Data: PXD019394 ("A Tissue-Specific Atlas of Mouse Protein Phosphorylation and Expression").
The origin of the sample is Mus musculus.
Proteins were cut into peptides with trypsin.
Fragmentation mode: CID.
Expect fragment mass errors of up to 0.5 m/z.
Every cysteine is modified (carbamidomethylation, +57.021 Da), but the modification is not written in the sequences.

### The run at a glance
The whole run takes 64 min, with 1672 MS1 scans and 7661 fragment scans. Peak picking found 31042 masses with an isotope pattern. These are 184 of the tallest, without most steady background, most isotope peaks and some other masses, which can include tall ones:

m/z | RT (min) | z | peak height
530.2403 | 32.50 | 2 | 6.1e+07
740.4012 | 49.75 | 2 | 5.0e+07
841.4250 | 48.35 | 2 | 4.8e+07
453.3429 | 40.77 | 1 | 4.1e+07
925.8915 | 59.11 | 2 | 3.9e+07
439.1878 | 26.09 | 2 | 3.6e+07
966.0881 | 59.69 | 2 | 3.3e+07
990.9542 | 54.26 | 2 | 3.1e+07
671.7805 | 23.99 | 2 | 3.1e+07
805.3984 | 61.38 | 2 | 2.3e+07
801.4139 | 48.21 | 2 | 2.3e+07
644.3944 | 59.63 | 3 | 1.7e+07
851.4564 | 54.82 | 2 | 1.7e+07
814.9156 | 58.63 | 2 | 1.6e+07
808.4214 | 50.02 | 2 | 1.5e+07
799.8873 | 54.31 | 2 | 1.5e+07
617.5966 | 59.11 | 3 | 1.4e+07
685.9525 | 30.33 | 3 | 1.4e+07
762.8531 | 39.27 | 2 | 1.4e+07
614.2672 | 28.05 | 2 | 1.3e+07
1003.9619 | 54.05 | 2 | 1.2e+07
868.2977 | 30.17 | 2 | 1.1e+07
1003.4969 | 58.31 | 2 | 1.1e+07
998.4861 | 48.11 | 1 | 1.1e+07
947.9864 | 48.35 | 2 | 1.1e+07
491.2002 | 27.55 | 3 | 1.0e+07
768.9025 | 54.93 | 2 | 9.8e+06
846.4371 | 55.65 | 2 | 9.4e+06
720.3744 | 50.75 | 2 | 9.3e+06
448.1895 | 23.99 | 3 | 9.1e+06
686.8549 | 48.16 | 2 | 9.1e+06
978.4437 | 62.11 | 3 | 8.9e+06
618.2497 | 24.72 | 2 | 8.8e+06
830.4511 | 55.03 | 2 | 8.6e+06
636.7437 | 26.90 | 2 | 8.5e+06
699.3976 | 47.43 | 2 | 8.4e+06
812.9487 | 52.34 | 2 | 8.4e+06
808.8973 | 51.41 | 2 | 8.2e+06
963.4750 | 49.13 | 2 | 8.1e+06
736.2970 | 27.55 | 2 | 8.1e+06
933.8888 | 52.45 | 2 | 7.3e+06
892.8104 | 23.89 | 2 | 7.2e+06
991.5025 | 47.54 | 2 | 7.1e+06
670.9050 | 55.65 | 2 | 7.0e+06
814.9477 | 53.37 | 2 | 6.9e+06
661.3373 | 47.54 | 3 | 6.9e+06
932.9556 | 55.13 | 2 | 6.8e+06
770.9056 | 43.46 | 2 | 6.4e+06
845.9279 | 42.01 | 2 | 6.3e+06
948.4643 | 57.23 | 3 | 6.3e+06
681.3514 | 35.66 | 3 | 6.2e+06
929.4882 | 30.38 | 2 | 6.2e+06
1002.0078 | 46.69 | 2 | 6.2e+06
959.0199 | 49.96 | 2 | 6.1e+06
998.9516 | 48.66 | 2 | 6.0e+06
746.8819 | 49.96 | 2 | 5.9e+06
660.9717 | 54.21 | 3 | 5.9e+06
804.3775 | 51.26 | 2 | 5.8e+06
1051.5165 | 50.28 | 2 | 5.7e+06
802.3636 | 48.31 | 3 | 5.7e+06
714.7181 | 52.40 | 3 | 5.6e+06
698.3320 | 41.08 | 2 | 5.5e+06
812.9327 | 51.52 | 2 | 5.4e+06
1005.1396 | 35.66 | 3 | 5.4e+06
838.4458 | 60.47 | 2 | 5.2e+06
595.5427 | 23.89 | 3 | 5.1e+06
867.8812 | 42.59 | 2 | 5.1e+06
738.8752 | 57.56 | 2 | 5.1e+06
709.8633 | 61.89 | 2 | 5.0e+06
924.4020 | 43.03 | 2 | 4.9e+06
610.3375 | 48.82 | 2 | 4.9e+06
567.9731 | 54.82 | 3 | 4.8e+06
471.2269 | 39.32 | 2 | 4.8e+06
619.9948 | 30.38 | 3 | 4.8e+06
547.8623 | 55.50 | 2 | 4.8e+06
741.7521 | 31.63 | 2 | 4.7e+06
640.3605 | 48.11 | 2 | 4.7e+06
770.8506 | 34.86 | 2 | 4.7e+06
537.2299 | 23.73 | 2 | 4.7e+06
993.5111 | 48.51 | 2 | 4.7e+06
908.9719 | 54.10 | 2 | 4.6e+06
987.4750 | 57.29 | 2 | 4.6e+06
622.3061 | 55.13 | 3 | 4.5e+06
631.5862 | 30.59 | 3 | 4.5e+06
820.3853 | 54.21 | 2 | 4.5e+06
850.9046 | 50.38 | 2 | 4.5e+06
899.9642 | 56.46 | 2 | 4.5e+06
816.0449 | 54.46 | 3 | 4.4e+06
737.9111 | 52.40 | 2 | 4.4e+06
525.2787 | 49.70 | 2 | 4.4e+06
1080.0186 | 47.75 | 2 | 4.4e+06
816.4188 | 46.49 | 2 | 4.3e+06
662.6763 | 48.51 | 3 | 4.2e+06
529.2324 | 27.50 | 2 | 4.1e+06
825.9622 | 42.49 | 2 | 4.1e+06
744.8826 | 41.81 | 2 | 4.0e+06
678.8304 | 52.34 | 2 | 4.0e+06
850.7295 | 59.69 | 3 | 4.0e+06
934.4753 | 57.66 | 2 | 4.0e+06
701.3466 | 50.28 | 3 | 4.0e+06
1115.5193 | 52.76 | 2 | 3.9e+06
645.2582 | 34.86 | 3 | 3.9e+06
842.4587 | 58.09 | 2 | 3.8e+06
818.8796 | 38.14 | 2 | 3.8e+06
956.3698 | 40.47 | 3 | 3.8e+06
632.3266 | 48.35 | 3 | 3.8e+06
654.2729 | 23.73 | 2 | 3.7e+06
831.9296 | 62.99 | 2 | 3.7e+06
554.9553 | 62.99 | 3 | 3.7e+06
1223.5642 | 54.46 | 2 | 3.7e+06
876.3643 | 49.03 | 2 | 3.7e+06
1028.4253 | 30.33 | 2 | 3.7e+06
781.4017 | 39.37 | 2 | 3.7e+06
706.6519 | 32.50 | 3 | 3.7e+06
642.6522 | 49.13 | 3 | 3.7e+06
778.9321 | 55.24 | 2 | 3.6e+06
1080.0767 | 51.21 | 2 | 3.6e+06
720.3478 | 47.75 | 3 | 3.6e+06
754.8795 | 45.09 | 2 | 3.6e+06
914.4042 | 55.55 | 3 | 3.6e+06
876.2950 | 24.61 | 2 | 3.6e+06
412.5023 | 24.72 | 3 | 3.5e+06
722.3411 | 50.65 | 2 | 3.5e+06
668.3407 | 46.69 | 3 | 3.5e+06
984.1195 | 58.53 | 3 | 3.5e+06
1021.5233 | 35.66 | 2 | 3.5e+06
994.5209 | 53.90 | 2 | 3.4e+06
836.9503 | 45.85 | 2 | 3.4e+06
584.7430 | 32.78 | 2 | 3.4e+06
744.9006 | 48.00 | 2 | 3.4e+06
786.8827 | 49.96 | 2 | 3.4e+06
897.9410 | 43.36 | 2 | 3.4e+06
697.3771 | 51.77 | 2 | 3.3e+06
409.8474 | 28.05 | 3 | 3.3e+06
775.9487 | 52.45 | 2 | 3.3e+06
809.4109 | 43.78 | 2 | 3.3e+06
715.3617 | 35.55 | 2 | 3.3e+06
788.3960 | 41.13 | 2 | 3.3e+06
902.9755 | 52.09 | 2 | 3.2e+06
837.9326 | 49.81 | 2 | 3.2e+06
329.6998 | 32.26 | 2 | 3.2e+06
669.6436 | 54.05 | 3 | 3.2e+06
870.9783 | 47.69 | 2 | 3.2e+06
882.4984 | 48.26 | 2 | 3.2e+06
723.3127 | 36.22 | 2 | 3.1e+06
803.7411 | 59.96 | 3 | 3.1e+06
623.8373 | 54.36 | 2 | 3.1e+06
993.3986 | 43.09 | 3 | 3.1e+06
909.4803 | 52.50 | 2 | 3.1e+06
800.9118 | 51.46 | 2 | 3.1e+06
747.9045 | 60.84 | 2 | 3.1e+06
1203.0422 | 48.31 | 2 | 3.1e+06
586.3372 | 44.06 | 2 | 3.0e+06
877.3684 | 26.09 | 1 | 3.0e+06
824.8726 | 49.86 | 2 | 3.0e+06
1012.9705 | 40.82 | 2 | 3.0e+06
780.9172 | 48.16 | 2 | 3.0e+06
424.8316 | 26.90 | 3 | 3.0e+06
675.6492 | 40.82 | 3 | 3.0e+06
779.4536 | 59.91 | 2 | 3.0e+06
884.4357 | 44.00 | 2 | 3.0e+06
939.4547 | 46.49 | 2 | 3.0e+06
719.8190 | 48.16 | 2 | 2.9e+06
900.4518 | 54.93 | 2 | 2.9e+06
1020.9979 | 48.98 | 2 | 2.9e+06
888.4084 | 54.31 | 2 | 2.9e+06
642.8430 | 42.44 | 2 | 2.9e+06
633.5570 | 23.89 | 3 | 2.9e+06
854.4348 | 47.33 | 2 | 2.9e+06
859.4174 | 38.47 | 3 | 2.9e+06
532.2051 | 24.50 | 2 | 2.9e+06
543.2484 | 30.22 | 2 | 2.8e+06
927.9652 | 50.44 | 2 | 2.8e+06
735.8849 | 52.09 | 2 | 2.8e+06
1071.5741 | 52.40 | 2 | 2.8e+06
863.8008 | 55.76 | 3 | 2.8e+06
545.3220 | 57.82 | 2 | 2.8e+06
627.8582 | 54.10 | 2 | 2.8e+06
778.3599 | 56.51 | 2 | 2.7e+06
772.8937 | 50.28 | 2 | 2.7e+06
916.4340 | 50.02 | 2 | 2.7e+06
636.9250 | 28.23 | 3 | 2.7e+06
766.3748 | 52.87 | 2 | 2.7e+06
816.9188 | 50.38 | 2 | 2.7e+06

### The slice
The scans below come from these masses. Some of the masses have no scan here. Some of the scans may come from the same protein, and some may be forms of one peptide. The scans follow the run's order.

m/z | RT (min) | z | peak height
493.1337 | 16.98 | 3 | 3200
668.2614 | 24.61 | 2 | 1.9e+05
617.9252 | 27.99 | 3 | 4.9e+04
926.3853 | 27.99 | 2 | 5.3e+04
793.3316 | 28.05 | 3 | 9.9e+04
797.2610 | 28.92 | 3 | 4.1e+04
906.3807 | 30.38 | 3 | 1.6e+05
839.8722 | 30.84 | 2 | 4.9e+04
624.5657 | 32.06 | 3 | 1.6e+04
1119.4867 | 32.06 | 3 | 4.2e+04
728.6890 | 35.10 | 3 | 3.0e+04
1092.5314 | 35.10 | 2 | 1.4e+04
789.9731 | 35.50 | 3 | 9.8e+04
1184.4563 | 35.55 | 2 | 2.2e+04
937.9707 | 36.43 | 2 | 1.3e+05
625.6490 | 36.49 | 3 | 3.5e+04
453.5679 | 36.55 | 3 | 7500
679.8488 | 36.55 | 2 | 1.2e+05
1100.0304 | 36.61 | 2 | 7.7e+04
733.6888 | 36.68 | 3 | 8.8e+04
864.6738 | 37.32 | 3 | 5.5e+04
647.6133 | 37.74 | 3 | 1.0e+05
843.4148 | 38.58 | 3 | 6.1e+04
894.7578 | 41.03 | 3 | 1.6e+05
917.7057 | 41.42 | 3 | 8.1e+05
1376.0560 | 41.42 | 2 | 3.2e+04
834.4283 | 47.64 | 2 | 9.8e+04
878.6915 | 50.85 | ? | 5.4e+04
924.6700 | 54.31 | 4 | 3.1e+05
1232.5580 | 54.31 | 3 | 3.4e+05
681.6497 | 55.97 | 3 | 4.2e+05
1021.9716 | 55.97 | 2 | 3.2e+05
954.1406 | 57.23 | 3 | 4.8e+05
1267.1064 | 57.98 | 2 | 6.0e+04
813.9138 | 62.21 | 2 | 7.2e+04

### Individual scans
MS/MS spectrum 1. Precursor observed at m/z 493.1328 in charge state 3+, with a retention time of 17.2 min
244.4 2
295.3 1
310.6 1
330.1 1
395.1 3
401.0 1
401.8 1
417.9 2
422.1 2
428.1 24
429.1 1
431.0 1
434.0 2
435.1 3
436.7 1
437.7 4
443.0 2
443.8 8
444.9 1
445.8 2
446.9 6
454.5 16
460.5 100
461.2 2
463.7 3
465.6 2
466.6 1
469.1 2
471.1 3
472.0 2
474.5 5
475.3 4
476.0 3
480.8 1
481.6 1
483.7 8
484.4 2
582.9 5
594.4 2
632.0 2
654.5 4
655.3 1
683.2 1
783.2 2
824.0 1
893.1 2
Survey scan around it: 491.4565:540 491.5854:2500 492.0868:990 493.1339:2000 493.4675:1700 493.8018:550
Assignments: no ion series assigned
Top candidate: not identified

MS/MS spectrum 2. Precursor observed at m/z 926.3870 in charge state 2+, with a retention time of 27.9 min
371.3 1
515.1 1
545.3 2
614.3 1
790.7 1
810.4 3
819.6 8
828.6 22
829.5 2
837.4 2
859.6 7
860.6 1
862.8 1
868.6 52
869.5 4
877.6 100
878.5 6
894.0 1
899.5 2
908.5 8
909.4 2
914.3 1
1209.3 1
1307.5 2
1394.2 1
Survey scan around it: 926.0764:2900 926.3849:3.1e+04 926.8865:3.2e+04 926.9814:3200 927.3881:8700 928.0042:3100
Assignments: y3 at 371.3 | y5 at 545.3 | b7 at 810.4 | b11 at 1307.5 | b11-H3PO4 at 1209.3 | p-H3PO4²⁺ at 877.6
Top candidate: SSARLS[Phospho]QSS[Phospho]QDSSPVR
P(correct): 25%
Other possibilities: SSARLS[Phospho]QS[Phospho]SQDSSPVR (prob. 15%); S[Phospho]SARLSQSS[Phospho]QDSSPVR (prob. 10%); SS[Phospho]ARLSQSS[Phospho]QDSSPVR (prob. 10%)
Protein: Histone acetyltransferase KAT7 (Kat7, Q5SVQ0), if the peptide is right

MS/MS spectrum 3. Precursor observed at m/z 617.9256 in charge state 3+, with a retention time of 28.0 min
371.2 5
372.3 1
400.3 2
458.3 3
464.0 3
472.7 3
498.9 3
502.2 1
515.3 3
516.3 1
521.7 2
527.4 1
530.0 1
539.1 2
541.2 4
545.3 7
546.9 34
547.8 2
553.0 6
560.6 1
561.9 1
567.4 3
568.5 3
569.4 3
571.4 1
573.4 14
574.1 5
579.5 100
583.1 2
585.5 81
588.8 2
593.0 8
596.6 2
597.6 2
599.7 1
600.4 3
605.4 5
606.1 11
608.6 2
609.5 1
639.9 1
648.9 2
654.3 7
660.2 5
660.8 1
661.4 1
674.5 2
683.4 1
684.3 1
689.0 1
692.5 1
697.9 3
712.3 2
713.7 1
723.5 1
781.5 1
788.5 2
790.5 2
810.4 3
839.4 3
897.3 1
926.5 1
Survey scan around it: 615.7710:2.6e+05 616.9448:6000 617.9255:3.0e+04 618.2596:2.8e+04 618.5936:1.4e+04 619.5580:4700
Assignments: y3 at 371.2 | y4 at 458.3 | y5 at 545.3 | y9²⁺ at 521.7 | b5 at 515.3 | b7 at 810.4 | b12²⁺ at 697.9 | y9-H3PO4²⁺ at 472.7 | b7-H3PO4 at 712.3 | b11-H3PO4²⁺ at 605.4 | b12-H3PO4²⁺ at 648.9 | p-H3PO4³⁺ at 585.5 | y3+i at 372.3 | b5+i at 516.3
Top candidate: SSARLS[Phospho]QSS[Phospho]QDSSPVR
P(correct): 35%
Other possibilities: S[Phospho]SARLSQSS[Phospho]QDSSPVR (prob. 25%); SS[Phospho]ARLSQSS[Phospho]QDSSPVR (prob. 20%); SSARLS[Phospho]QS[Phospho]SQDSSPVR (prob. 5%)
Protein: Histone acetyltransferase KAT7 (Kat7, Q5SVQ0)

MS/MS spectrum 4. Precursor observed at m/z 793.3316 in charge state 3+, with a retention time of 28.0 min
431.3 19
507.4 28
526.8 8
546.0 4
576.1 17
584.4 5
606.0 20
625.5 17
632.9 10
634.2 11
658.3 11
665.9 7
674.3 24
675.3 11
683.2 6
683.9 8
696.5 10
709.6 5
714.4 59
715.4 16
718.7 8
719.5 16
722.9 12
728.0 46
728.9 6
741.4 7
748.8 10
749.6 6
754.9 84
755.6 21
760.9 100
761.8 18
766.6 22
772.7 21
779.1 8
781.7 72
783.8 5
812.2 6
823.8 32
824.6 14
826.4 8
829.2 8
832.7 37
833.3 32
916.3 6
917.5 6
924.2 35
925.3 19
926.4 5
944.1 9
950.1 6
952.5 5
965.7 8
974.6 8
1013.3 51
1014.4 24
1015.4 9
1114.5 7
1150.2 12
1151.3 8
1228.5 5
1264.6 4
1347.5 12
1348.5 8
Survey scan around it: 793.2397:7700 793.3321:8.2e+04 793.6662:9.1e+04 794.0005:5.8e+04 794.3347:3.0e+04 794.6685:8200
Assignments: y4 at 431.3 | y7 at 714.4 | y8 at 829.2 | y9 at 916.3 | y10 at 1013.3 | y10²⁺ at 507.4 | y11 at 1114.5 | y12 at 1228.5 | y14²⁺ at 728.0 | y18²⁺ at 944.1 | b8 at 924.2 | b10 at 1150.2 | b11 at 1264.6 | b11²⁺ at 632.9 | b18²⁺ at 974.6 | y14-H2O²⁺ at 718.7 | b6-H3PO4 at 658.3 | b8-H3PO4 at 826.4 | b10-H3PO4²⁺ at 526.8 | b12-H2O at 1347.5 | b12-H3PO4²⁺ at 634.2 | b12-H2O²⁺ at 674.3 | b13-H2O²⁺ at 722.9 | b15-H3PO4²⁺ at 783.8 | b15-H2O²⁺ at 823.8 | b15²⁺ or b16-H3PO4²⁺ at 832.7 | p-H3PO4³⁺ at 760.9 | y7+i at 715.4 | b8+i at 925.3 | y10+i at 1014.4 | b10+i at 1151.3 | b12-H2O+i at 1348.5
Top candidate: APRS[Phospho]PS[Phospho]PAPENTPSDPADQGAR
P(correct): 99%
Other possibilities: -
Protein: Zinc finger protein ZFPM1 (Zfpm1, O35615)

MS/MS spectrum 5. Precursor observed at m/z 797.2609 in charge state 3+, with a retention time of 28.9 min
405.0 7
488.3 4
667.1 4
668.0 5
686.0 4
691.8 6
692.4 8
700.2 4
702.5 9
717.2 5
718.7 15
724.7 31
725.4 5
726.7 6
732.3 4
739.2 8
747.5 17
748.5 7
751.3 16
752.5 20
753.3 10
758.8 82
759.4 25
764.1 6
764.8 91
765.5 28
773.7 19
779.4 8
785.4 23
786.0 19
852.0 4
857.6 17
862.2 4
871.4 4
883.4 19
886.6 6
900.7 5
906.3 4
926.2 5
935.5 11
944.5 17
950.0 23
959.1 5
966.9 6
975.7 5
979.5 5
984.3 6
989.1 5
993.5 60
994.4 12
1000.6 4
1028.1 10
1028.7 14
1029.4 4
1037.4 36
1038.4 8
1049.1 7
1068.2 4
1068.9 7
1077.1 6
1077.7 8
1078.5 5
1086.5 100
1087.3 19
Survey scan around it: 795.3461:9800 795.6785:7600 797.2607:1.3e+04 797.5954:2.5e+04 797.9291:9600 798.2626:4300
Assignments: y6 at 717.2 | y11²⁺ at 668.0 | y12²⁺ at 751.3 | y14²⁺ at 906.3 | y15²⁺ at 950.0 | y16²⁺ at 993.5 | y18²⁺ at 1086.5 | y18³⁺ at 724.7 | y19³⁺ at 773.7 | y12-H3PO4²⁺ at 702.5 | y14-H3PO4²⁺ at 857.6 | y16-H3PO4²⁺ at 944.5 | y18-H3PO4²⁺ at 1037.4 | b8-H2O at 871.4 | p-H3PO4³⁺ at 764.8
Top candidate: AFGESST[Phospho]ES[Phospho]DEDEEEGCSHK
P(correct): 45%
Other possibilities: AFGESS[Phospho]TES[Phospho]DEDEEEGCSHK (prob. 20%); AFGESST[Phospho]ESDEDEEEGCS[Phospho]HK (prob. 15%)
Protein: E3 ubiquitin-protein ligase PPP1R11 (Ppp1r11, Q8K1L5), if the peptide is right

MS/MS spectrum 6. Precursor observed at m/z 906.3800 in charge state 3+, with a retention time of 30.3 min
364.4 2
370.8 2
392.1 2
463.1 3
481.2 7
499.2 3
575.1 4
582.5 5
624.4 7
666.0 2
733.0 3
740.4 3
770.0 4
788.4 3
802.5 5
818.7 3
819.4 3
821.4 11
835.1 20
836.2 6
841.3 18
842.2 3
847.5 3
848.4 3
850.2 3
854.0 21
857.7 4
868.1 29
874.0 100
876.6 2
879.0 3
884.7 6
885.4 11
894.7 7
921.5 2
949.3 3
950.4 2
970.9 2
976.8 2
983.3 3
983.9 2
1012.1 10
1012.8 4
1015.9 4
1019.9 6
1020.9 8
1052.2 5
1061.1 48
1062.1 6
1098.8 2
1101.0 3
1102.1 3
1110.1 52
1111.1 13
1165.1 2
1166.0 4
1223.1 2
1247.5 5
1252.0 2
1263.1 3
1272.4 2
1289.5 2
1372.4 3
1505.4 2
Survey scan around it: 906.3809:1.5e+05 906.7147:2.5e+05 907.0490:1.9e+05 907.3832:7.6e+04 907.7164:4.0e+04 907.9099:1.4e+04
Assignments: y5 at 582.5 | y10 at 1247.5 | y19²⁺ at 1110.1 | y22³⁺ at 835.1 | y23³⁺ at 854.0 | b6 at 499.2 | b11 at 949.3 | b14 at 1289.5 | b17²⁺ at 868.1 | y7-H3PO4 at 788.4 | y11-H3PO4²⁺ at 666.0 | y23-H3PO4³⁺ at 821.4 | b6-H2O at 481.2 | b24-H3PO4²⁺ at 1223.1 | y19-H3PO4²⁺ or y18²⁺ at 1061.1 | p-H3PO4³⁺ at 874.0 | b11+i at 950.4
Top candidate: ASGPGEPGPQAPSRT[Phospho]PS[Phospho]PHS[Phospho]PNPVR
P(correct): 75%
Other possibilities: ASGPGEPGPQAPS[Phospho]RTPS[Phospho]PHS[Phospho]PNPVR (prob. 15%)
Protein: Zinc finger protein ZFPM1 (Zfpm1, O35615)

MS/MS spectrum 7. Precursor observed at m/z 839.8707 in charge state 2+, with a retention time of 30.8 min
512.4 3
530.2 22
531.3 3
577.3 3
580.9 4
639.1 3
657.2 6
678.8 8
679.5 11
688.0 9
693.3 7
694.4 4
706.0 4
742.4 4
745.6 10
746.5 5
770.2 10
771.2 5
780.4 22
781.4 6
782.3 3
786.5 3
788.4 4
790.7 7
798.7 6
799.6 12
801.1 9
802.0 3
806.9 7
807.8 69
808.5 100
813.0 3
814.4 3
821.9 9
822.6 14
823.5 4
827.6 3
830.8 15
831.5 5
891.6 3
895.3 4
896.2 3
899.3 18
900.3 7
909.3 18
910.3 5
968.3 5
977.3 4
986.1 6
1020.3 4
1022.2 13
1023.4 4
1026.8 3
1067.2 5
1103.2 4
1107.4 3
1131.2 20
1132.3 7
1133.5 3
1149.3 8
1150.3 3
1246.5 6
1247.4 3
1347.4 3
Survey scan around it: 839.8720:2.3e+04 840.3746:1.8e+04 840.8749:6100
Assignments: y5 at 530.2 | y6 at 693.3 | y7 at 780.4 | y8 at 909.3 | y9 at 1022.2 | y12²⁺ at 688.0 | y13²⁺ at 745.6 | b5 at 657.2 | b6 at 770.2 | b7 at 899.3 | b9 at 1149.3 | b11 at 1347.4 | y12-H2O²⁺ at 678.8 | b5-H2O at 639.1 | b8-H2O at 968.3 | b9-H2O at 1131.2 | p-H2O²⁺ at 830.8 | y5+i at 531.3 | y6+i at 694.4 | b6+i at 771.2 | y7+i at 781.4 | b7+i at 900.3 | y8+i at 910.3 | y9+i at 1023.4 | b9+i at 1150.3
Top candidate: [Acetyl]-M[Oxidation]DQSHLESYPTGQK
P(correct): 99%
Other possibilities: -
Protein: Tumor protein D52-like 3 (Trpd52l3, Q9CQ14)

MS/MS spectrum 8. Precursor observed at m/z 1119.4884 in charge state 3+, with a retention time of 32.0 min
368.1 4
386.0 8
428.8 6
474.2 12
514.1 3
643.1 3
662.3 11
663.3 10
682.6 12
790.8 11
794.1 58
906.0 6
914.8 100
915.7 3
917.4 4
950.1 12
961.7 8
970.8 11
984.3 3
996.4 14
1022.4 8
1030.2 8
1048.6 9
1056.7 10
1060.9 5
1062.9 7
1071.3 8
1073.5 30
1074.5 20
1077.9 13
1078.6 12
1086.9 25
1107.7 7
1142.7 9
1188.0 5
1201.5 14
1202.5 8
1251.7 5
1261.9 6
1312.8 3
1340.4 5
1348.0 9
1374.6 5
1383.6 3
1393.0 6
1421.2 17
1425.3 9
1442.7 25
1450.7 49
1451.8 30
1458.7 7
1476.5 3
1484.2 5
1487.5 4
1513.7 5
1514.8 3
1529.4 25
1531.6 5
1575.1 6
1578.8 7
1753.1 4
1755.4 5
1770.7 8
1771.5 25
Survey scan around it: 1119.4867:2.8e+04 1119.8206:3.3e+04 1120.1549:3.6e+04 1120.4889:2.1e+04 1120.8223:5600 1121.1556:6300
Assignments: y8²⁺ at 474.2 | y10 at 1201.5 | y15 at 1770.7 | y19²⁺ at 1071.3 | y26²⁺ at 1529.4 | b7²⁺ at 428.8 | b14²⁺ at 794.1 | b19²⁺ at 1078.6 | b25²⁺ at 1450.7 | y19-H3PO4²⁺ at 1022.4 | b20-H3PO4²⁺ at 1073.5 | p-H3PO4³⁺ at 1086.9 | y10+i at 1202.5
Top candidate: IGEHYQQVFNGLSILAS[Phospho]FASS[Phospho]DDPYQGPR
P(correct): 25%
Other possibilities: IGEHYQQVFNGLS[Phospho]ILASFASS[Phospho]DDPYQGPR (prob. 20%); IGEHYQQVFNGLSILAS[Phospho]FASSDDPY[Phospho]QGPR (prob. 10%); IGEHYQQVFNGLSILAS[Phospho]FAS[Phospho]SDDPYQGPR (prob. 10%)
Protein: Serine/threonine-protein kinase ATR (Atr, Q9JKK8), if the peptide is right

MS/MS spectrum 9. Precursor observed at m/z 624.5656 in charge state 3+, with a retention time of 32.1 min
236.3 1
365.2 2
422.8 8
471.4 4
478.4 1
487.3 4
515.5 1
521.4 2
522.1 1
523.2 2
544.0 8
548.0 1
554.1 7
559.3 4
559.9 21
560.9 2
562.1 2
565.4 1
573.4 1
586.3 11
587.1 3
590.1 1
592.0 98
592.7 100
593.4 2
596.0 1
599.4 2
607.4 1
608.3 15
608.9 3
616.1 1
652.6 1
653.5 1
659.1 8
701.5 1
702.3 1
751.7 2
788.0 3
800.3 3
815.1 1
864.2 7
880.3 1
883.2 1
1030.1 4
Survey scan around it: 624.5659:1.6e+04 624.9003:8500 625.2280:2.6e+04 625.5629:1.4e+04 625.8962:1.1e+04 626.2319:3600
Assignments: no ion series assigned
Top candidate: no confident match

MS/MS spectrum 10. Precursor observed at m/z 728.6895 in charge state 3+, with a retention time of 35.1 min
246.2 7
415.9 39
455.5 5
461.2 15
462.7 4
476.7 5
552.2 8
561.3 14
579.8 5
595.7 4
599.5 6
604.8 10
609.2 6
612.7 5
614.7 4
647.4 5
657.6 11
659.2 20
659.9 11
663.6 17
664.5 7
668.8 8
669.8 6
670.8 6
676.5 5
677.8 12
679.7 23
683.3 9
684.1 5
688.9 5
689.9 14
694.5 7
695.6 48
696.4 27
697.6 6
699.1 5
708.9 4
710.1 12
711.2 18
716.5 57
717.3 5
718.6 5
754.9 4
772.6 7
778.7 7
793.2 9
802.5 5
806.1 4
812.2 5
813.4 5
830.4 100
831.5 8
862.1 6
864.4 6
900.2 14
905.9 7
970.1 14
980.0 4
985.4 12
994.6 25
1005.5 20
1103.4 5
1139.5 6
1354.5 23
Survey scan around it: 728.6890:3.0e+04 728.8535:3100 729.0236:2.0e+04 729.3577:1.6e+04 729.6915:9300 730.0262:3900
Assignments: y2 at 246.2 | y4 at 461.2 | y8 at 830.4 | y8²⁺ at 415.9 | y16²⁺ at 802.5 | y20²⁺ at 994.6 | b8 at 793.2 | b9 at 864.4 | b12 at 1139.5 | b14 at 1354.5 | b14²⁺ at 677.8 | b16²⁺ at 754.9 | b19²⁺ at 905.9 | b20²⁺ at 970.1 | b21²⁺ at 1005.5 | y6-NH3 at 659.2 | y8-NH3 at 813.4 | y20-H2O²⁺ at 985.4 | b12-H2O²⁺ at 561.3 | b13-H2O²⁺ at 604.8 | b14-H2O²⁺ at 668.8 | b15-H2O²⁺ at 717.3 | y8+i at 831.5
Top candidate: PVPSLSDPASTSSQPGSQSQAR
P(correct): 90%
Other possibilities: -
Protein: Arf-GAP domain and FG repeat-containing protein 2 (Agfg2, Q80WC7)

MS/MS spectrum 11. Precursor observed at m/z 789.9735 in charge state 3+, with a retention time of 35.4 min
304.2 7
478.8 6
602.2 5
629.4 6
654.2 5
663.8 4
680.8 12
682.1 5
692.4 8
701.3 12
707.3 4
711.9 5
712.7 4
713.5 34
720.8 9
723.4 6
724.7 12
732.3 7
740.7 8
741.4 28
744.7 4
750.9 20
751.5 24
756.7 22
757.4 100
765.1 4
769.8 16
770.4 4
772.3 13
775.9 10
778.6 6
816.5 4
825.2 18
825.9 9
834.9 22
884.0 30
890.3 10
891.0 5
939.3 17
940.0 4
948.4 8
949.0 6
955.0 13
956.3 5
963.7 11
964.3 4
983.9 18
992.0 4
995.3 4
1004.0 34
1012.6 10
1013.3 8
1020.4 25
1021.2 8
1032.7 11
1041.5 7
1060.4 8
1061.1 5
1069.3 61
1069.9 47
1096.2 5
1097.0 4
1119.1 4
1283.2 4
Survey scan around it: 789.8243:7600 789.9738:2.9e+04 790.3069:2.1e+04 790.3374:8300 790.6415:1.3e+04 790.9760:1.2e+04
Assignments: y2 at 304.2 | y9 at 956.3 | y9²⁺ at 478.8 | y12²⁺ at 629.4 | y14²⁺ at 769.8 | y16²⁺ at 884.0 | y17²⁺ at 948.4 | y19²⁺ at 1069.3 | y20²⁺ at 1119.1 | b5 at 602.2 | b6 at 701.3 | b19²⁺ at 1032.7 | y13-H3PO4²⁺ at 663.8 | y14-H3PO4²⁺ at 720.8 | y18-H2O²⁺ at 1004.0 | y19-H3PO4²⁺ at 1020.4 | y19-H2O²⁺ at 1060.4 | b17-H3PO4²⁺ at 891.0 | b19-H3PO4²⁺ at 983.9 | y7-NH3 or y15-H2O²⁺ at 825.2 | y9-NH3 or y17-H2O²⁺ at 939.3 | p-H3PO4³⁺ at 757.4
Top candidate: MVIEEVENS[Phospho]GDEGGKGS[Phospho]ADER
P(correct): 99%
Other possibilities: -
Protein: Sperm-associated antigen 1 (Spag1, Q80ZX8)

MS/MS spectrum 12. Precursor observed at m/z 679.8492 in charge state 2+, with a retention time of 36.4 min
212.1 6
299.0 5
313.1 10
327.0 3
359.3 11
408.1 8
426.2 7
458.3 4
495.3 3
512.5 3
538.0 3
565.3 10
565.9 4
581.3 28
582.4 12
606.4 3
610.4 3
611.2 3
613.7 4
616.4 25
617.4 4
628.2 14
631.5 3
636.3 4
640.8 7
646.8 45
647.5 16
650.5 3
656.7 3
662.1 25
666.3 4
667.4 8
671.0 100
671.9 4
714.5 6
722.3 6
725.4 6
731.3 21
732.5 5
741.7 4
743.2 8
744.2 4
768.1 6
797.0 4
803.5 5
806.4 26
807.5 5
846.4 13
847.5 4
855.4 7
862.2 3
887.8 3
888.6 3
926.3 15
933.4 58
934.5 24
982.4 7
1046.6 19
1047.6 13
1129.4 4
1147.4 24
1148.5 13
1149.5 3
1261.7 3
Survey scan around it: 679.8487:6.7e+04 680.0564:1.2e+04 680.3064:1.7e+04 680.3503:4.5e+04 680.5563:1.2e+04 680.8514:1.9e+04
Assignments: y3 at 359.3 | y4 at 458.3 | y6 at 616.4 | y7 at 731.3 | y8 at 846.4 | y9 at 933.4 | y10 at 1046.6 | y11 at 1147.4 | y12 at 1261.7 | b2 at 212.1 | b3 at 313.1 | b4 at 426.2 | b6 at 628.2 | b7 at 743.2 | y11-H2O at 1129.4 | y11-H2O²⁺ at 565.3 | b4-H2O at 408.1 | b5-H2O at 495.3 | b6-NH3 at 611.2 | b7-H2O at 725.4 | b10-H2O at 982.4 | p-H2O²⁺ at 671.0 | y6+i at 617.4 | y7+i at 732.5 | b7+i at 744.2 | y8+i at 847.5 | y9+i at 934.5 | y10+i at 1047.6 | y11+i at 1148.5
Top candidate: PNTLSDDGTVALR
P(correct): 99%
Other possibilities: -
Protein: Prolyl endopeptidase (Prep, Q9QUR6)

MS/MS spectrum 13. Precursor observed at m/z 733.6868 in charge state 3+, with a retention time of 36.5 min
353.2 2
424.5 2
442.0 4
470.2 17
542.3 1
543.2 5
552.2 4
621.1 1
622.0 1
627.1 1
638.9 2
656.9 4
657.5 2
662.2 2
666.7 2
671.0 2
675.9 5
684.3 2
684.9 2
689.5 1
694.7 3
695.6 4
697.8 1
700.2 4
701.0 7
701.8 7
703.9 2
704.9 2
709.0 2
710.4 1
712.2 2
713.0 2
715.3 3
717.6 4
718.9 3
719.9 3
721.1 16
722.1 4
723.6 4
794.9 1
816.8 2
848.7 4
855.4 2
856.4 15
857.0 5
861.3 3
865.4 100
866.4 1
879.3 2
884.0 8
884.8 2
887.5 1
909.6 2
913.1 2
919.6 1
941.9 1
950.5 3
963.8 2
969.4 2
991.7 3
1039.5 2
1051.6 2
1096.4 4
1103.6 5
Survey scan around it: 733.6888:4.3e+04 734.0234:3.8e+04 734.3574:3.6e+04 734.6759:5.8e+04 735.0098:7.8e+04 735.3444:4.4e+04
Assignments: y6 at 662.2 | y10 at 1103.6 | y10²⁺ at 552.2 | y16²⁺ at 865.4 | b5 at 470.2 | b11 at 1096.4 | b14²⁺ at 718.9 | y16-H2O²⁺ at 856.4
Top candidate: AVEGIPAQDSQPENTSAELSR
P(correct): 90%
Other possibilities: -
Protein: TRAF-type zinc finger domain-containing protein 1 (Trafd1, Q3UDK1)

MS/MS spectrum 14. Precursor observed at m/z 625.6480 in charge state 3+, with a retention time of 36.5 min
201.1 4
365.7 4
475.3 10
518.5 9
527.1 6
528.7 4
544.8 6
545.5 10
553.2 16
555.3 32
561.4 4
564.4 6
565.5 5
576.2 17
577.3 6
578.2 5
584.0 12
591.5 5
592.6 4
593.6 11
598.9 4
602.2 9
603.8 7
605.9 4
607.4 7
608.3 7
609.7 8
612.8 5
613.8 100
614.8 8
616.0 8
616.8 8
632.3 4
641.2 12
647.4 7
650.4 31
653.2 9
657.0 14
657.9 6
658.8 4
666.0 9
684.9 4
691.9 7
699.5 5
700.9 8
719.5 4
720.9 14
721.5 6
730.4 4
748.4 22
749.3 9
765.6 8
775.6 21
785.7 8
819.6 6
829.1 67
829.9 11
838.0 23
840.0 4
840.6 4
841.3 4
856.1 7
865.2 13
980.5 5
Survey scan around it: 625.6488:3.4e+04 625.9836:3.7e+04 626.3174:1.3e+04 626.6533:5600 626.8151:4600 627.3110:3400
Assignments: y4 at 475.3 | y5 at 576.2 | y6 at 647.4 | y7 at 748.4 | y8 at 819.6 | y10²⁺ at 518.5 | y13²⁺ at 666.0 | y16²⁺ at 838.0 | b5 at 545.5 | b8 at 840.6 | b11²⁺ at 564.4 | b13²⁺ at 650.4 | b14²⁺ at 700.9 | b17²⁺ at 865.2 | y13-H2O²⁺ at 657.0 | y14-H2O²⁺ at 720.9 | b11-H2O²⁺ at 555.3 | y16-H2O²⁺ or b16²⁺ at 829.1 | y5+i at 577.3 | y7+i at 749.3
Top candidate: SLSEQPVVDTATATEQAK
P(correct): 90%
Other possibilities: -
Protein: Negative elongation factor E (Nelfe, P19426)

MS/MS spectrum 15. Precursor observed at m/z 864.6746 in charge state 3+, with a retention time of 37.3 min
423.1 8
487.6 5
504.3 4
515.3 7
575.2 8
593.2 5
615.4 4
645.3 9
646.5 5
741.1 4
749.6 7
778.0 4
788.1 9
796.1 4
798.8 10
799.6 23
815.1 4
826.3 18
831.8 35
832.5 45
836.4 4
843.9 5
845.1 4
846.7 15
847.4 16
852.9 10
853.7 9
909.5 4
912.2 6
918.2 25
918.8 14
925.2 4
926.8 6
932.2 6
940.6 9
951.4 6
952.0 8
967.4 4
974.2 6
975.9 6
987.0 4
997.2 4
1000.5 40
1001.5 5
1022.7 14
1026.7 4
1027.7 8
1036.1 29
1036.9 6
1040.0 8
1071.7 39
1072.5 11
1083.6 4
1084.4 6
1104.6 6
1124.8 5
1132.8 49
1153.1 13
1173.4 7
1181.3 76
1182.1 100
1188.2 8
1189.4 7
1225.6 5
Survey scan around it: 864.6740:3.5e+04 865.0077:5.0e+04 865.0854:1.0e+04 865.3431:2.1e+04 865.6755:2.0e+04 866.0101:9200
Assignments: y6 at 645.3 | y16²⁺ at 926.8 | y17²⁺ at 1000.5 | y18²⁺ at 1036.1 | y19²⁺ at 1071.7 | y20²⁺ at 1153.1 | y21²⁺ at 1181.3 | y21³⁺ at 788.1 | b6 at 593.2 | y17-H3PO4²⁺ at 951.4 | y18-H3PO4²⁺ at 987.0 | y19-H3PO4²⁺ at 1022.7 | y21-H3PO4²⁺ at 1132.8 | b5-H2O at 504.3 | b6-H2O at 575.2 | p-H3PO4³⁺ at 832.5
Top candidate: TEGYAAFQEDS[Phospho]S[Phospho]GDEAESPSKVK
P(correct): 55%
Other possibilities: TEGYAAFQEDS[Phospho]SGDEAES[Phospho]PSKVK (prob. 15%); TEGYAAFQEDSS[Phospho]GDEAES[Phospho]PSKVK (prob. 10%); TEGYAAFQEDSSGDEAES[Phospho]PS[Phospho]KVK (prob. 10%)
Protein: RalA-binding protein 1 (Ralbp1, Q62172)

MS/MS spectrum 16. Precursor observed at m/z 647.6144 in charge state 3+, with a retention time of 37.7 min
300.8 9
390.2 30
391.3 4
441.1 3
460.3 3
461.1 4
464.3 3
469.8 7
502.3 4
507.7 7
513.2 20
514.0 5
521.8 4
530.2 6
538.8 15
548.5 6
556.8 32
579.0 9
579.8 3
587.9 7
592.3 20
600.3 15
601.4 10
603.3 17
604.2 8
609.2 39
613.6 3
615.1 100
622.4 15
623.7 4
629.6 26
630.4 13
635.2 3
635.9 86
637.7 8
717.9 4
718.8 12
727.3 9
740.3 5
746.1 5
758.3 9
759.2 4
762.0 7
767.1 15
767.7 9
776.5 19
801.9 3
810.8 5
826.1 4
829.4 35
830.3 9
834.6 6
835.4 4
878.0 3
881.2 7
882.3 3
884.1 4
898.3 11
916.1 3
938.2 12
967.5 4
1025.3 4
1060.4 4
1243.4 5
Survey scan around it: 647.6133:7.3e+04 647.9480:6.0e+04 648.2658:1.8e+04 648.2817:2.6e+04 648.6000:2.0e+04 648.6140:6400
Assignments: y3 at 390.2 | y5 at 600.3 | y5²⁺ at 300.8 | y7 at 881.2 | y7²⁺ at 441.1 | y8 at 938.2 | y8²⁺ at 469.8 | y9 at 1025.3 | y9²⁺ at 513.2 | y10²⁺ at 556.8 | y11²⁺ at 592.3 | b6 at 758.3 | b7 at 829.4 | b9²⁺ at 502.3 | b10 at 1060.4 | b11²⁺ at 587.9 | b14²⁺ at 776.5 | b16²⁺ at 884.1 | y9-H3PO4²⁺ at 464.3 | y10-H3PO4²⁺ at 507.7 | b4-H3PO4 at 460.3 | b6-H2O at 740.3 | b8-H2O at 898.3 | b11-H3PO4²⁺ at 538.8 | b12-H3PO4 at 1243.4 | b12-H3PO4²⁺ at 622.4 | b14-H3PO4²⁺ at 727.3 | y6 or b14-H2O²⁺ at 767.1 | p-H3PO4³⁺ at 615.1 | y3+i at 391.3 | b6+i at 759.2 | b7+i at 830.3 | y7+i at 882.3
Top candidate: SRS[Phospho]FSLASSGNS[Phospho]PISQR
P(correct): 60%
Other possibilities: SRSFS[Phospho]LASSGNS[Phospho]PISQR (prob. 20%); S[Phospho]RSFSLASSGNS[Phospho]PISQR (prob. 15%)
Protein: Oxysterol-binding protein-related protein 11 (Osbpl11, Q8CI95)

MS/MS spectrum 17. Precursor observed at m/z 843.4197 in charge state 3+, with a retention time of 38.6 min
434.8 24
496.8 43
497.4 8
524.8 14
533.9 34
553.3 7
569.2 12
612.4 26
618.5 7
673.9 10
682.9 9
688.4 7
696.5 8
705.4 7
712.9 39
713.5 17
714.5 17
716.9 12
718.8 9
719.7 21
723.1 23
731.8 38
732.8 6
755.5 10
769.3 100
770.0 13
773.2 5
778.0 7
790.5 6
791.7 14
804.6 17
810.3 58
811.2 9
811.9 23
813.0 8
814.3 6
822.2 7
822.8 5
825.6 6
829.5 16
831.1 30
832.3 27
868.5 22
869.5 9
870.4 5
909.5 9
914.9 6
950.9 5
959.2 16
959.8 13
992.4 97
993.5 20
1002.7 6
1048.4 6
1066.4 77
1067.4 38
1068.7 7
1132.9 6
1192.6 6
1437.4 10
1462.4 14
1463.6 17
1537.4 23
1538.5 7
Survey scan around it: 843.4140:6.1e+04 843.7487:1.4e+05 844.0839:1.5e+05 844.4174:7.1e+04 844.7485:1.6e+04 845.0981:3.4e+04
Assignments: y8 at 868.5 | y8²⁺ at 434.8 | y10 at 1066.4 | y10²⁺ at 533.9 | y16²⁺ at 790.5 | y21³⁺ at 712.9 | b13²⁺ at 696.5 | b14²⁺ at 731.8 | b16²⁺ at 831.1 | y10-H2O at 1048.4 | b14-H3PO4²⁺ at 682.9 | b14-H2O²⁺ at 723.1 | y8+i at 869.5 | y10+i at 1067.4
Top candidate: S[Phospho]PQKLTTLANGEAAPTPPPDSEVK
P(correct): 80%
Other possibilities: -
Protein: ATP-dependent RNA helicase DDX18 (Ddx18, Q8K363), if the peptide is right

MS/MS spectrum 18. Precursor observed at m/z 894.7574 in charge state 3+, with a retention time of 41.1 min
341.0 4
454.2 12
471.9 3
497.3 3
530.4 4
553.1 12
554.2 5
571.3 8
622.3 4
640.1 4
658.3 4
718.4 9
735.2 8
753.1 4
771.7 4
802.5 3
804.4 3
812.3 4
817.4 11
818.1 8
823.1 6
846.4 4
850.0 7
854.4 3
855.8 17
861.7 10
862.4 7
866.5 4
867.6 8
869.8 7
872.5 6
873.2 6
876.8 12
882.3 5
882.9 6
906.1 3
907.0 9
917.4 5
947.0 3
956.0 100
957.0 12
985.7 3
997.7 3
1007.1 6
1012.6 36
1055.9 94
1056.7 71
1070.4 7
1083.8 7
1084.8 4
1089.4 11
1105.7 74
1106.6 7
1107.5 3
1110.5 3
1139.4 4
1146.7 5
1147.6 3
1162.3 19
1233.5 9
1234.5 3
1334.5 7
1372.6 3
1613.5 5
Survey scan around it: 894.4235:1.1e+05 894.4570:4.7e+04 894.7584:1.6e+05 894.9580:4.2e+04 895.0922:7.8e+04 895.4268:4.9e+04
Assignments: y16²⁺ at 956.0 | y17²⁺ at 1012.6 | y18²⁺ at 1055.9 | y19²⁺ at 1105.7 | y20²⁺ at 1162.3 | y21³⁺ at 818.1 | b5 at 571.3 | b6 at 658.3 | y18-H3PO4²⁺ at 1007.1 | b4-H2O at 454.2 | b5-H2O at 553.1 | p-H3PO4³⁺ at 861.7
Top candidate: ETQIVSLPQEENEVKSS[Phospho]QGLEEK picked at isotope +1
P(correct): 55%
Other possibilities: ETQIVSLPQEENEVKS[Phospho]SQGLEEK picked at isotope +1 (prob. 35%)
Protein: MKIAA0670 protein (Acin1, Q80TU6)

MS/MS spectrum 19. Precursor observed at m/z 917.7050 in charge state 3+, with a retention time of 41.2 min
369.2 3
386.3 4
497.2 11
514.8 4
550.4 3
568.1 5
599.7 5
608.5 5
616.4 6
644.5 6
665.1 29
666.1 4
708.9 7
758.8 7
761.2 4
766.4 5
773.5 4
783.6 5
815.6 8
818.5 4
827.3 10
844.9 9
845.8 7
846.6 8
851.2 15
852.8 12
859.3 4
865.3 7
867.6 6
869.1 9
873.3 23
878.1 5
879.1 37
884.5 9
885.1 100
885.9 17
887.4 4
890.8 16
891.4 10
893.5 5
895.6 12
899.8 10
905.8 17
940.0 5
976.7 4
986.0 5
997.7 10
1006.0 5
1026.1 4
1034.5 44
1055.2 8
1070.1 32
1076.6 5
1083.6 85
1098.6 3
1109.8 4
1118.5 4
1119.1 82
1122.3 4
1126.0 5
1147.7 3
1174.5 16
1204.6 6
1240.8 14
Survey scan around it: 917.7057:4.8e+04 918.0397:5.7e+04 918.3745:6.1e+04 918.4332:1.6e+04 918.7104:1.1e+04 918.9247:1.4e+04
Assignments: y5 at 616.4 | y12²⁺ at 708.9 | y13²⁺ at 766.4 | y16²⁺ at 997.7 | y17²⁺ at 1055.2 | y19²⁺ at 1119.1 | y21²⁺ at 1240.8 | y22³⁺ at 851.2 | b4 at 386.3 | y17-H3PO4²⁺ at 1006.0 | y18-H3PO4²⁺ at 1034.5 | y19-H3PO4²⁺ at 1070.1 | y20-H2O²⁺ at 1174.5 | b4-NH3 at 369.2 | b5-H2O at 497.2 | b11-H3PO4 at 1122.3 | b17-H3PO4²⁺ at 905.8 | b9-H3PO4 or y21³⁺ at 827.3 | y18²⁺ or b20-H3PO4²⁺ at 1083.6 | p-H3PO4³⁺ at 885.1
Top candidate: EAANEAGDS[Phospho]S[Phospho]QDEAEEDVKQITVR
P(correct): 99%
Other possibilities: -
Protein: DNA-directed RNA polymerase III subunit RPC5 (Polr3e, Q9CZT4)

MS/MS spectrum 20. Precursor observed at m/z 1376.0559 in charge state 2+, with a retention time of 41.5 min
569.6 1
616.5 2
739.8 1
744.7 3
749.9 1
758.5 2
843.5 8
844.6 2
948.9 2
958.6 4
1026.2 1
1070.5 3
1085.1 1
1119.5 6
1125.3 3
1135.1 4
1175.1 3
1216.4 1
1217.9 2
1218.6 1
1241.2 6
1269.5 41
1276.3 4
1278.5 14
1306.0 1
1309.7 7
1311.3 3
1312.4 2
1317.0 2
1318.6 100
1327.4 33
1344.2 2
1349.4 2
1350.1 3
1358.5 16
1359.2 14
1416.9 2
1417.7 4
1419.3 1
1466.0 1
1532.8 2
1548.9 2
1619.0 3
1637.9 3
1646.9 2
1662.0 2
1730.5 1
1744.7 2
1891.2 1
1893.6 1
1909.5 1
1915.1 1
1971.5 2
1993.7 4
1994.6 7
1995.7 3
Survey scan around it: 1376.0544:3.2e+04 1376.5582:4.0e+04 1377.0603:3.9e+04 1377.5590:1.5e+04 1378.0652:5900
Assignments: y6 at 744.7 | y7 at 843.5 | y8 at 958.6 | y12 at 1416.9 | y16 at 1993.7 | y22²⁺ at 1276.3 | p-H3PO4²⁺ at 1327.4 | y7+i at 844.6
Top candidate: EAANEAGDS[Phospho]S[Phospho]QDEAEEDVKQITVR
P(correct): 90%
Other possibilities: -
Protein: DNA-directed RNA polymerase III subunit RPC5 (Polr3e, Q9CZT4)

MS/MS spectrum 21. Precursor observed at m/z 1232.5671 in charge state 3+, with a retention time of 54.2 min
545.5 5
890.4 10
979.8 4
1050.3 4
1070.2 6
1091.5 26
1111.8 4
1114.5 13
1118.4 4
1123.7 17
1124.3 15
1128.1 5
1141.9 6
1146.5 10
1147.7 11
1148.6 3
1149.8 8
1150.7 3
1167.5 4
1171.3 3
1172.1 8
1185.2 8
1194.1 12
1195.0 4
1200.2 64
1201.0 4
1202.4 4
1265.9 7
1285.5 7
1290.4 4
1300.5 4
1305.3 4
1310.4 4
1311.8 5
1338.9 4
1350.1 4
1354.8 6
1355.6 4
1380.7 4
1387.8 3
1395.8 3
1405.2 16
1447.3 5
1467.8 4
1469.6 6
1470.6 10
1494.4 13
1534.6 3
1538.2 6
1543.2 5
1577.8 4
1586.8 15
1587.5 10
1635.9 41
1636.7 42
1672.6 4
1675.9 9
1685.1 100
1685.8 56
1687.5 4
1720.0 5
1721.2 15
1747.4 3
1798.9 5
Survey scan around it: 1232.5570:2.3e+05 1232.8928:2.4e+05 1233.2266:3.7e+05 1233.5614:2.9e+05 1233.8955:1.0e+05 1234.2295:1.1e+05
Assignments: y10 at 890.4 | y17 at 1687.5 | y23²⁺ at 1149.8 | y24²⁺ at 1185.2 | y31²⁺ at 1543.2 | y32²⁺ at 1586.8 | y33³⁺ at 1091.5 | y34²⁺ at 1685.1 | y34³⁺ at 1123.7 | b24²⁺ at 1146.5 | y15-H2O at 1387.8 | y31-H3PO4²⁺ at 1494.4 | y34-H2O²⁺ at 1675.9 | b16-H2O at 1380.7 | b28-H3PO4²⁺ at 1290.4 | b29-H3PO4²⁺ at 1354.8 | y34-H3PO4²⁺ or y33²⁺ at 1635.9 | p-H3PO4³⁺ at 1200.2
Top candidate: GGAAAPVSFLQEAGAAAAQARLS[Phospho]DEEGAEGEGGTGEAGR
P(correct): 90%
Other possibilities: -
Protein: PNMA family member 6E (Pnma6e, A0A140LIU8)

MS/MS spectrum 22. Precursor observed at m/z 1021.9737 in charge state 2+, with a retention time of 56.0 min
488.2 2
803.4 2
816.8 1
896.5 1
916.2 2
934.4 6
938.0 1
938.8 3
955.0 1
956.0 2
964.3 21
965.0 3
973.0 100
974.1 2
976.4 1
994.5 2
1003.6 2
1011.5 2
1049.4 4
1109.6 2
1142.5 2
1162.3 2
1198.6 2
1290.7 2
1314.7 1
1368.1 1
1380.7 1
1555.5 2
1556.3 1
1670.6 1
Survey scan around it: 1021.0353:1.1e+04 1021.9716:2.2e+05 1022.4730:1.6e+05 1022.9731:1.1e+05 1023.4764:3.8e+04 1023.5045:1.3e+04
Assignments: y7 at 803.4 | y8 at 934.4 | y9 at 1049.4 | y11 at 1290.7 | y16²⁺ at 938.8 | b9 at 1109.6 | b13 at 1555.5 | b14 at 1670.6 | b8-H3PO4 at 896.5 | b8-H2O at 976.4 | b9-H3PO4 at 1011.5 | b10-H3PO4 at 1142.5 | p-H3PO4²⁺ at 973.0
Top candidate: S[Phospho]NENLDKIDMSLDDIIK
P(correct): 99%
Other possibilities: -
Protein: UAP56-interacting factor (Fyttd1, Q91Z49)

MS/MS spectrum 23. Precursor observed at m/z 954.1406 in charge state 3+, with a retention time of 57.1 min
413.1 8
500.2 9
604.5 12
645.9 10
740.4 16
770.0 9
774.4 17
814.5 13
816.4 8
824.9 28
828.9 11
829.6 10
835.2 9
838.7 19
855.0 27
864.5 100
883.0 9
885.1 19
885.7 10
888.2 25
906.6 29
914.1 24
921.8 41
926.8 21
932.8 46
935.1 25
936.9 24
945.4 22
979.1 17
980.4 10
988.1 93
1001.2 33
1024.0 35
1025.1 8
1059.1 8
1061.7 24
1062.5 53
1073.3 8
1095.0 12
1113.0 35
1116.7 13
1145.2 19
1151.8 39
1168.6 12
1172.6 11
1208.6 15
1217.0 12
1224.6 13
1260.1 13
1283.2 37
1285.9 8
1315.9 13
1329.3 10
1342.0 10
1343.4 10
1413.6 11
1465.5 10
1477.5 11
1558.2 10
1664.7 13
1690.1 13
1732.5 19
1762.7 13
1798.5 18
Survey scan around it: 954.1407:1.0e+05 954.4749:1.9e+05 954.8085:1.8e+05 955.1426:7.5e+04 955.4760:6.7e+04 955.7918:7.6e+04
Assignments: no ion series assigned
Top candidate: unassigned

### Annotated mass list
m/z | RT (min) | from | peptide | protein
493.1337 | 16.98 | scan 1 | unassigned | -
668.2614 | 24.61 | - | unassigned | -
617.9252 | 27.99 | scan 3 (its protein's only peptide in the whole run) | SSARLS[Phospho]QSS[Phospho]QDSSPVR (site uncertain) | Kat7 (rests on one peptide)
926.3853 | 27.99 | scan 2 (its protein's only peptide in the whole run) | SSARLS[Phospho]QSS[Phospho]QDSSPVR (only a guess) | Kat7, if the peptide is right (rests on one peptide)
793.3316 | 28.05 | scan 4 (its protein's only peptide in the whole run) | APRS[Phospho]PS[Phospho]PAPENTPSDPADQGAR | Zfpm1 (rests on one peptide)
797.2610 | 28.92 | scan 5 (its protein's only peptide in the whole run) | AFGESST[Phospho]ES[Phospho]DEDEEEGCSHK (only a guess) | Ppp1r11, if the peptide is right (rests on one peptide)
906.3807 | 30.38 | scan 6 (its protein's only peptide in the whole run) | ASGPGEPGPQAPSRT[Phospho]PS[Phospho]PHS[Phospho]PNPVR (site uncertain) | Zfpm1 (rests on one peptide)
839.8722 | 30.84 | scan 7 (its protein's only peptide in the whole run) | [Acetyl]-M[Oxidation]DQSHLESYPTGQK | Trpd52l3 (rests on one peptide)
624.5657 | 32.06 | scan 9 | unassigned | -
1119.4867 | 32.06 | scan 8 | IGEHYQQVFNGLSILAS[Phospho]FASS[Phospho]DDPYQGPR (only a guess) | Atr, if the peptide is right
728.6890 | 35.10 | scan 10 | PVPSLSDPASTSSQPGSQSQAR | Agfg2
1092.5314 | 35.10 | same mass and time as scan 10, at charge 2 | PVPSLSDPASTSSQPGSQSQAR | Agfg2
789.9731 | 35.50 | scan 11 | MVIEEVENS[Phospho]GDEGGKGS[Phospho]ADER | Spag1
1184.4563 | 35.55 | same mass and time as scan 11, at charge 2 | MVIEEVENS[Phospho]GDEGGKGS[Phospho]ADER | Spag1
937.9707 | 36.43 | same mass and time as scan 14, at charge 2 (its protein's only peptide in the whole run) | SLSEQPVVDTATATEQAK | Nelfe (rests on one peptide)
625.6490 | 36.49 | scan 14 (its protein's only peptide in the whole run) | SLSEQPVVDTATATEQAK | Nelfe (rests on one peptide)
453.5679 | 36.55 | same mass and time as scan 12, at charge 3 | PNTLSDDGTVALR | Prep
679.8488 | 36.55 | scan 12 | PNTLSDDGTVALR | Prep
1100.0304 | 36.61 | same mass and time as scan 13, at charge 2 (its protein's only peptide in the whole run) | AVEGIPAQDSQPENTSAELSR | Trafd1 (rests on one peptide)
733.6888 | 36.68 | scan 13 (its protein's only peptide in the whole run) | AVEGIPAQDSQPENTSAELSR | Trafd1 (rests on one peptide)
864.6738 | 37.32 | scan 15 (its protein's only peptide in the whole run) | TEGYAAFQEDS[Phospho]S[Phospho]GDEAESPSKVK (site uncertain) | Ralbp1 (rests on one peptide)
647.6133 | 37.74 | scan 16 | SRS[Phospho]FSLASSGNS[Phospho]PISQR (site uncertain) | Osbpl11
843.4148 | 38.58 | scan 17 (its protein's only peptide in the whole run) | S[Phospho]PQKLTTLANGEAAPTPPPDSEVK (uncertain) | Ddx18, if the peptide is right (rests on one peptide)
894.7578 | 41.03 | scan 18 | ETQIVSLPQEENEVKSS[Phospho]QGLEEK picked at isotope +1 (site uncertain) | Acin1
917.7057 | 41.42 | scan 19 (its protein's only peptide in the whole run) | EAANEAGDS[Phospho]S[Phospho]QDEAEEDVKQITVR | Polr3e (rests on one peptide)
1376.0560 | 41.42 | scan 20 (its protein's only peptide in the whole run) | EAANEAGDS[Phospho]S[Phospho]QDEAEEDVKQITVR | Polr3e (rests on one peptide)
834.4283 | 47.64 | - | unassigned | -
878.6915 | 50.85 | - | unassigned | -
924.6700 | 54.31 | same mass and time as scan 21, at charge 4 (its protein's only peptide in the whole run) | GGAAAPVSFLQEAGAAAAQARLS[Phospho]DEEGAEGEGGTGEAGR | Pnma6e (rests on one peptide)
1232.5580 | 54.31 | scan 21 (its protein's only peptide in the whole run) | GGAAAPVSFLQEAGAAAAQARLS[Phospho]DEEGAEGEGGTGEAGR | Pnma6e (rests on one peptide)
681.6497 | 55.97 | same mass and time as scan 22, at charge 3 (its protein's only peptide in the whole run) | S[Phospho]NENLDKIDMSLDDIIK | Fyttd1 (rests on one peptide)
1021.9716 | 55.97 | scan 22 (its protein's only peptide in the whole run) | S[Phospho]NENLDKIDMSLDDIIK | Fyttd1 (rests on one peptide)
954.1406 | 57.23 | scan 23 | unassigned | -
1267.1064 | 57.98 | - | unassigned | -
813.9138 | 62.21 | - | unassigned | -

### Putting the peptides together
- Scans 4 and 6: 2 peptides of Zinc finger protein ZFPM1 (Zfpm1, O35615). These scans cover residues 481-505 and 922-943 of its 995 residues.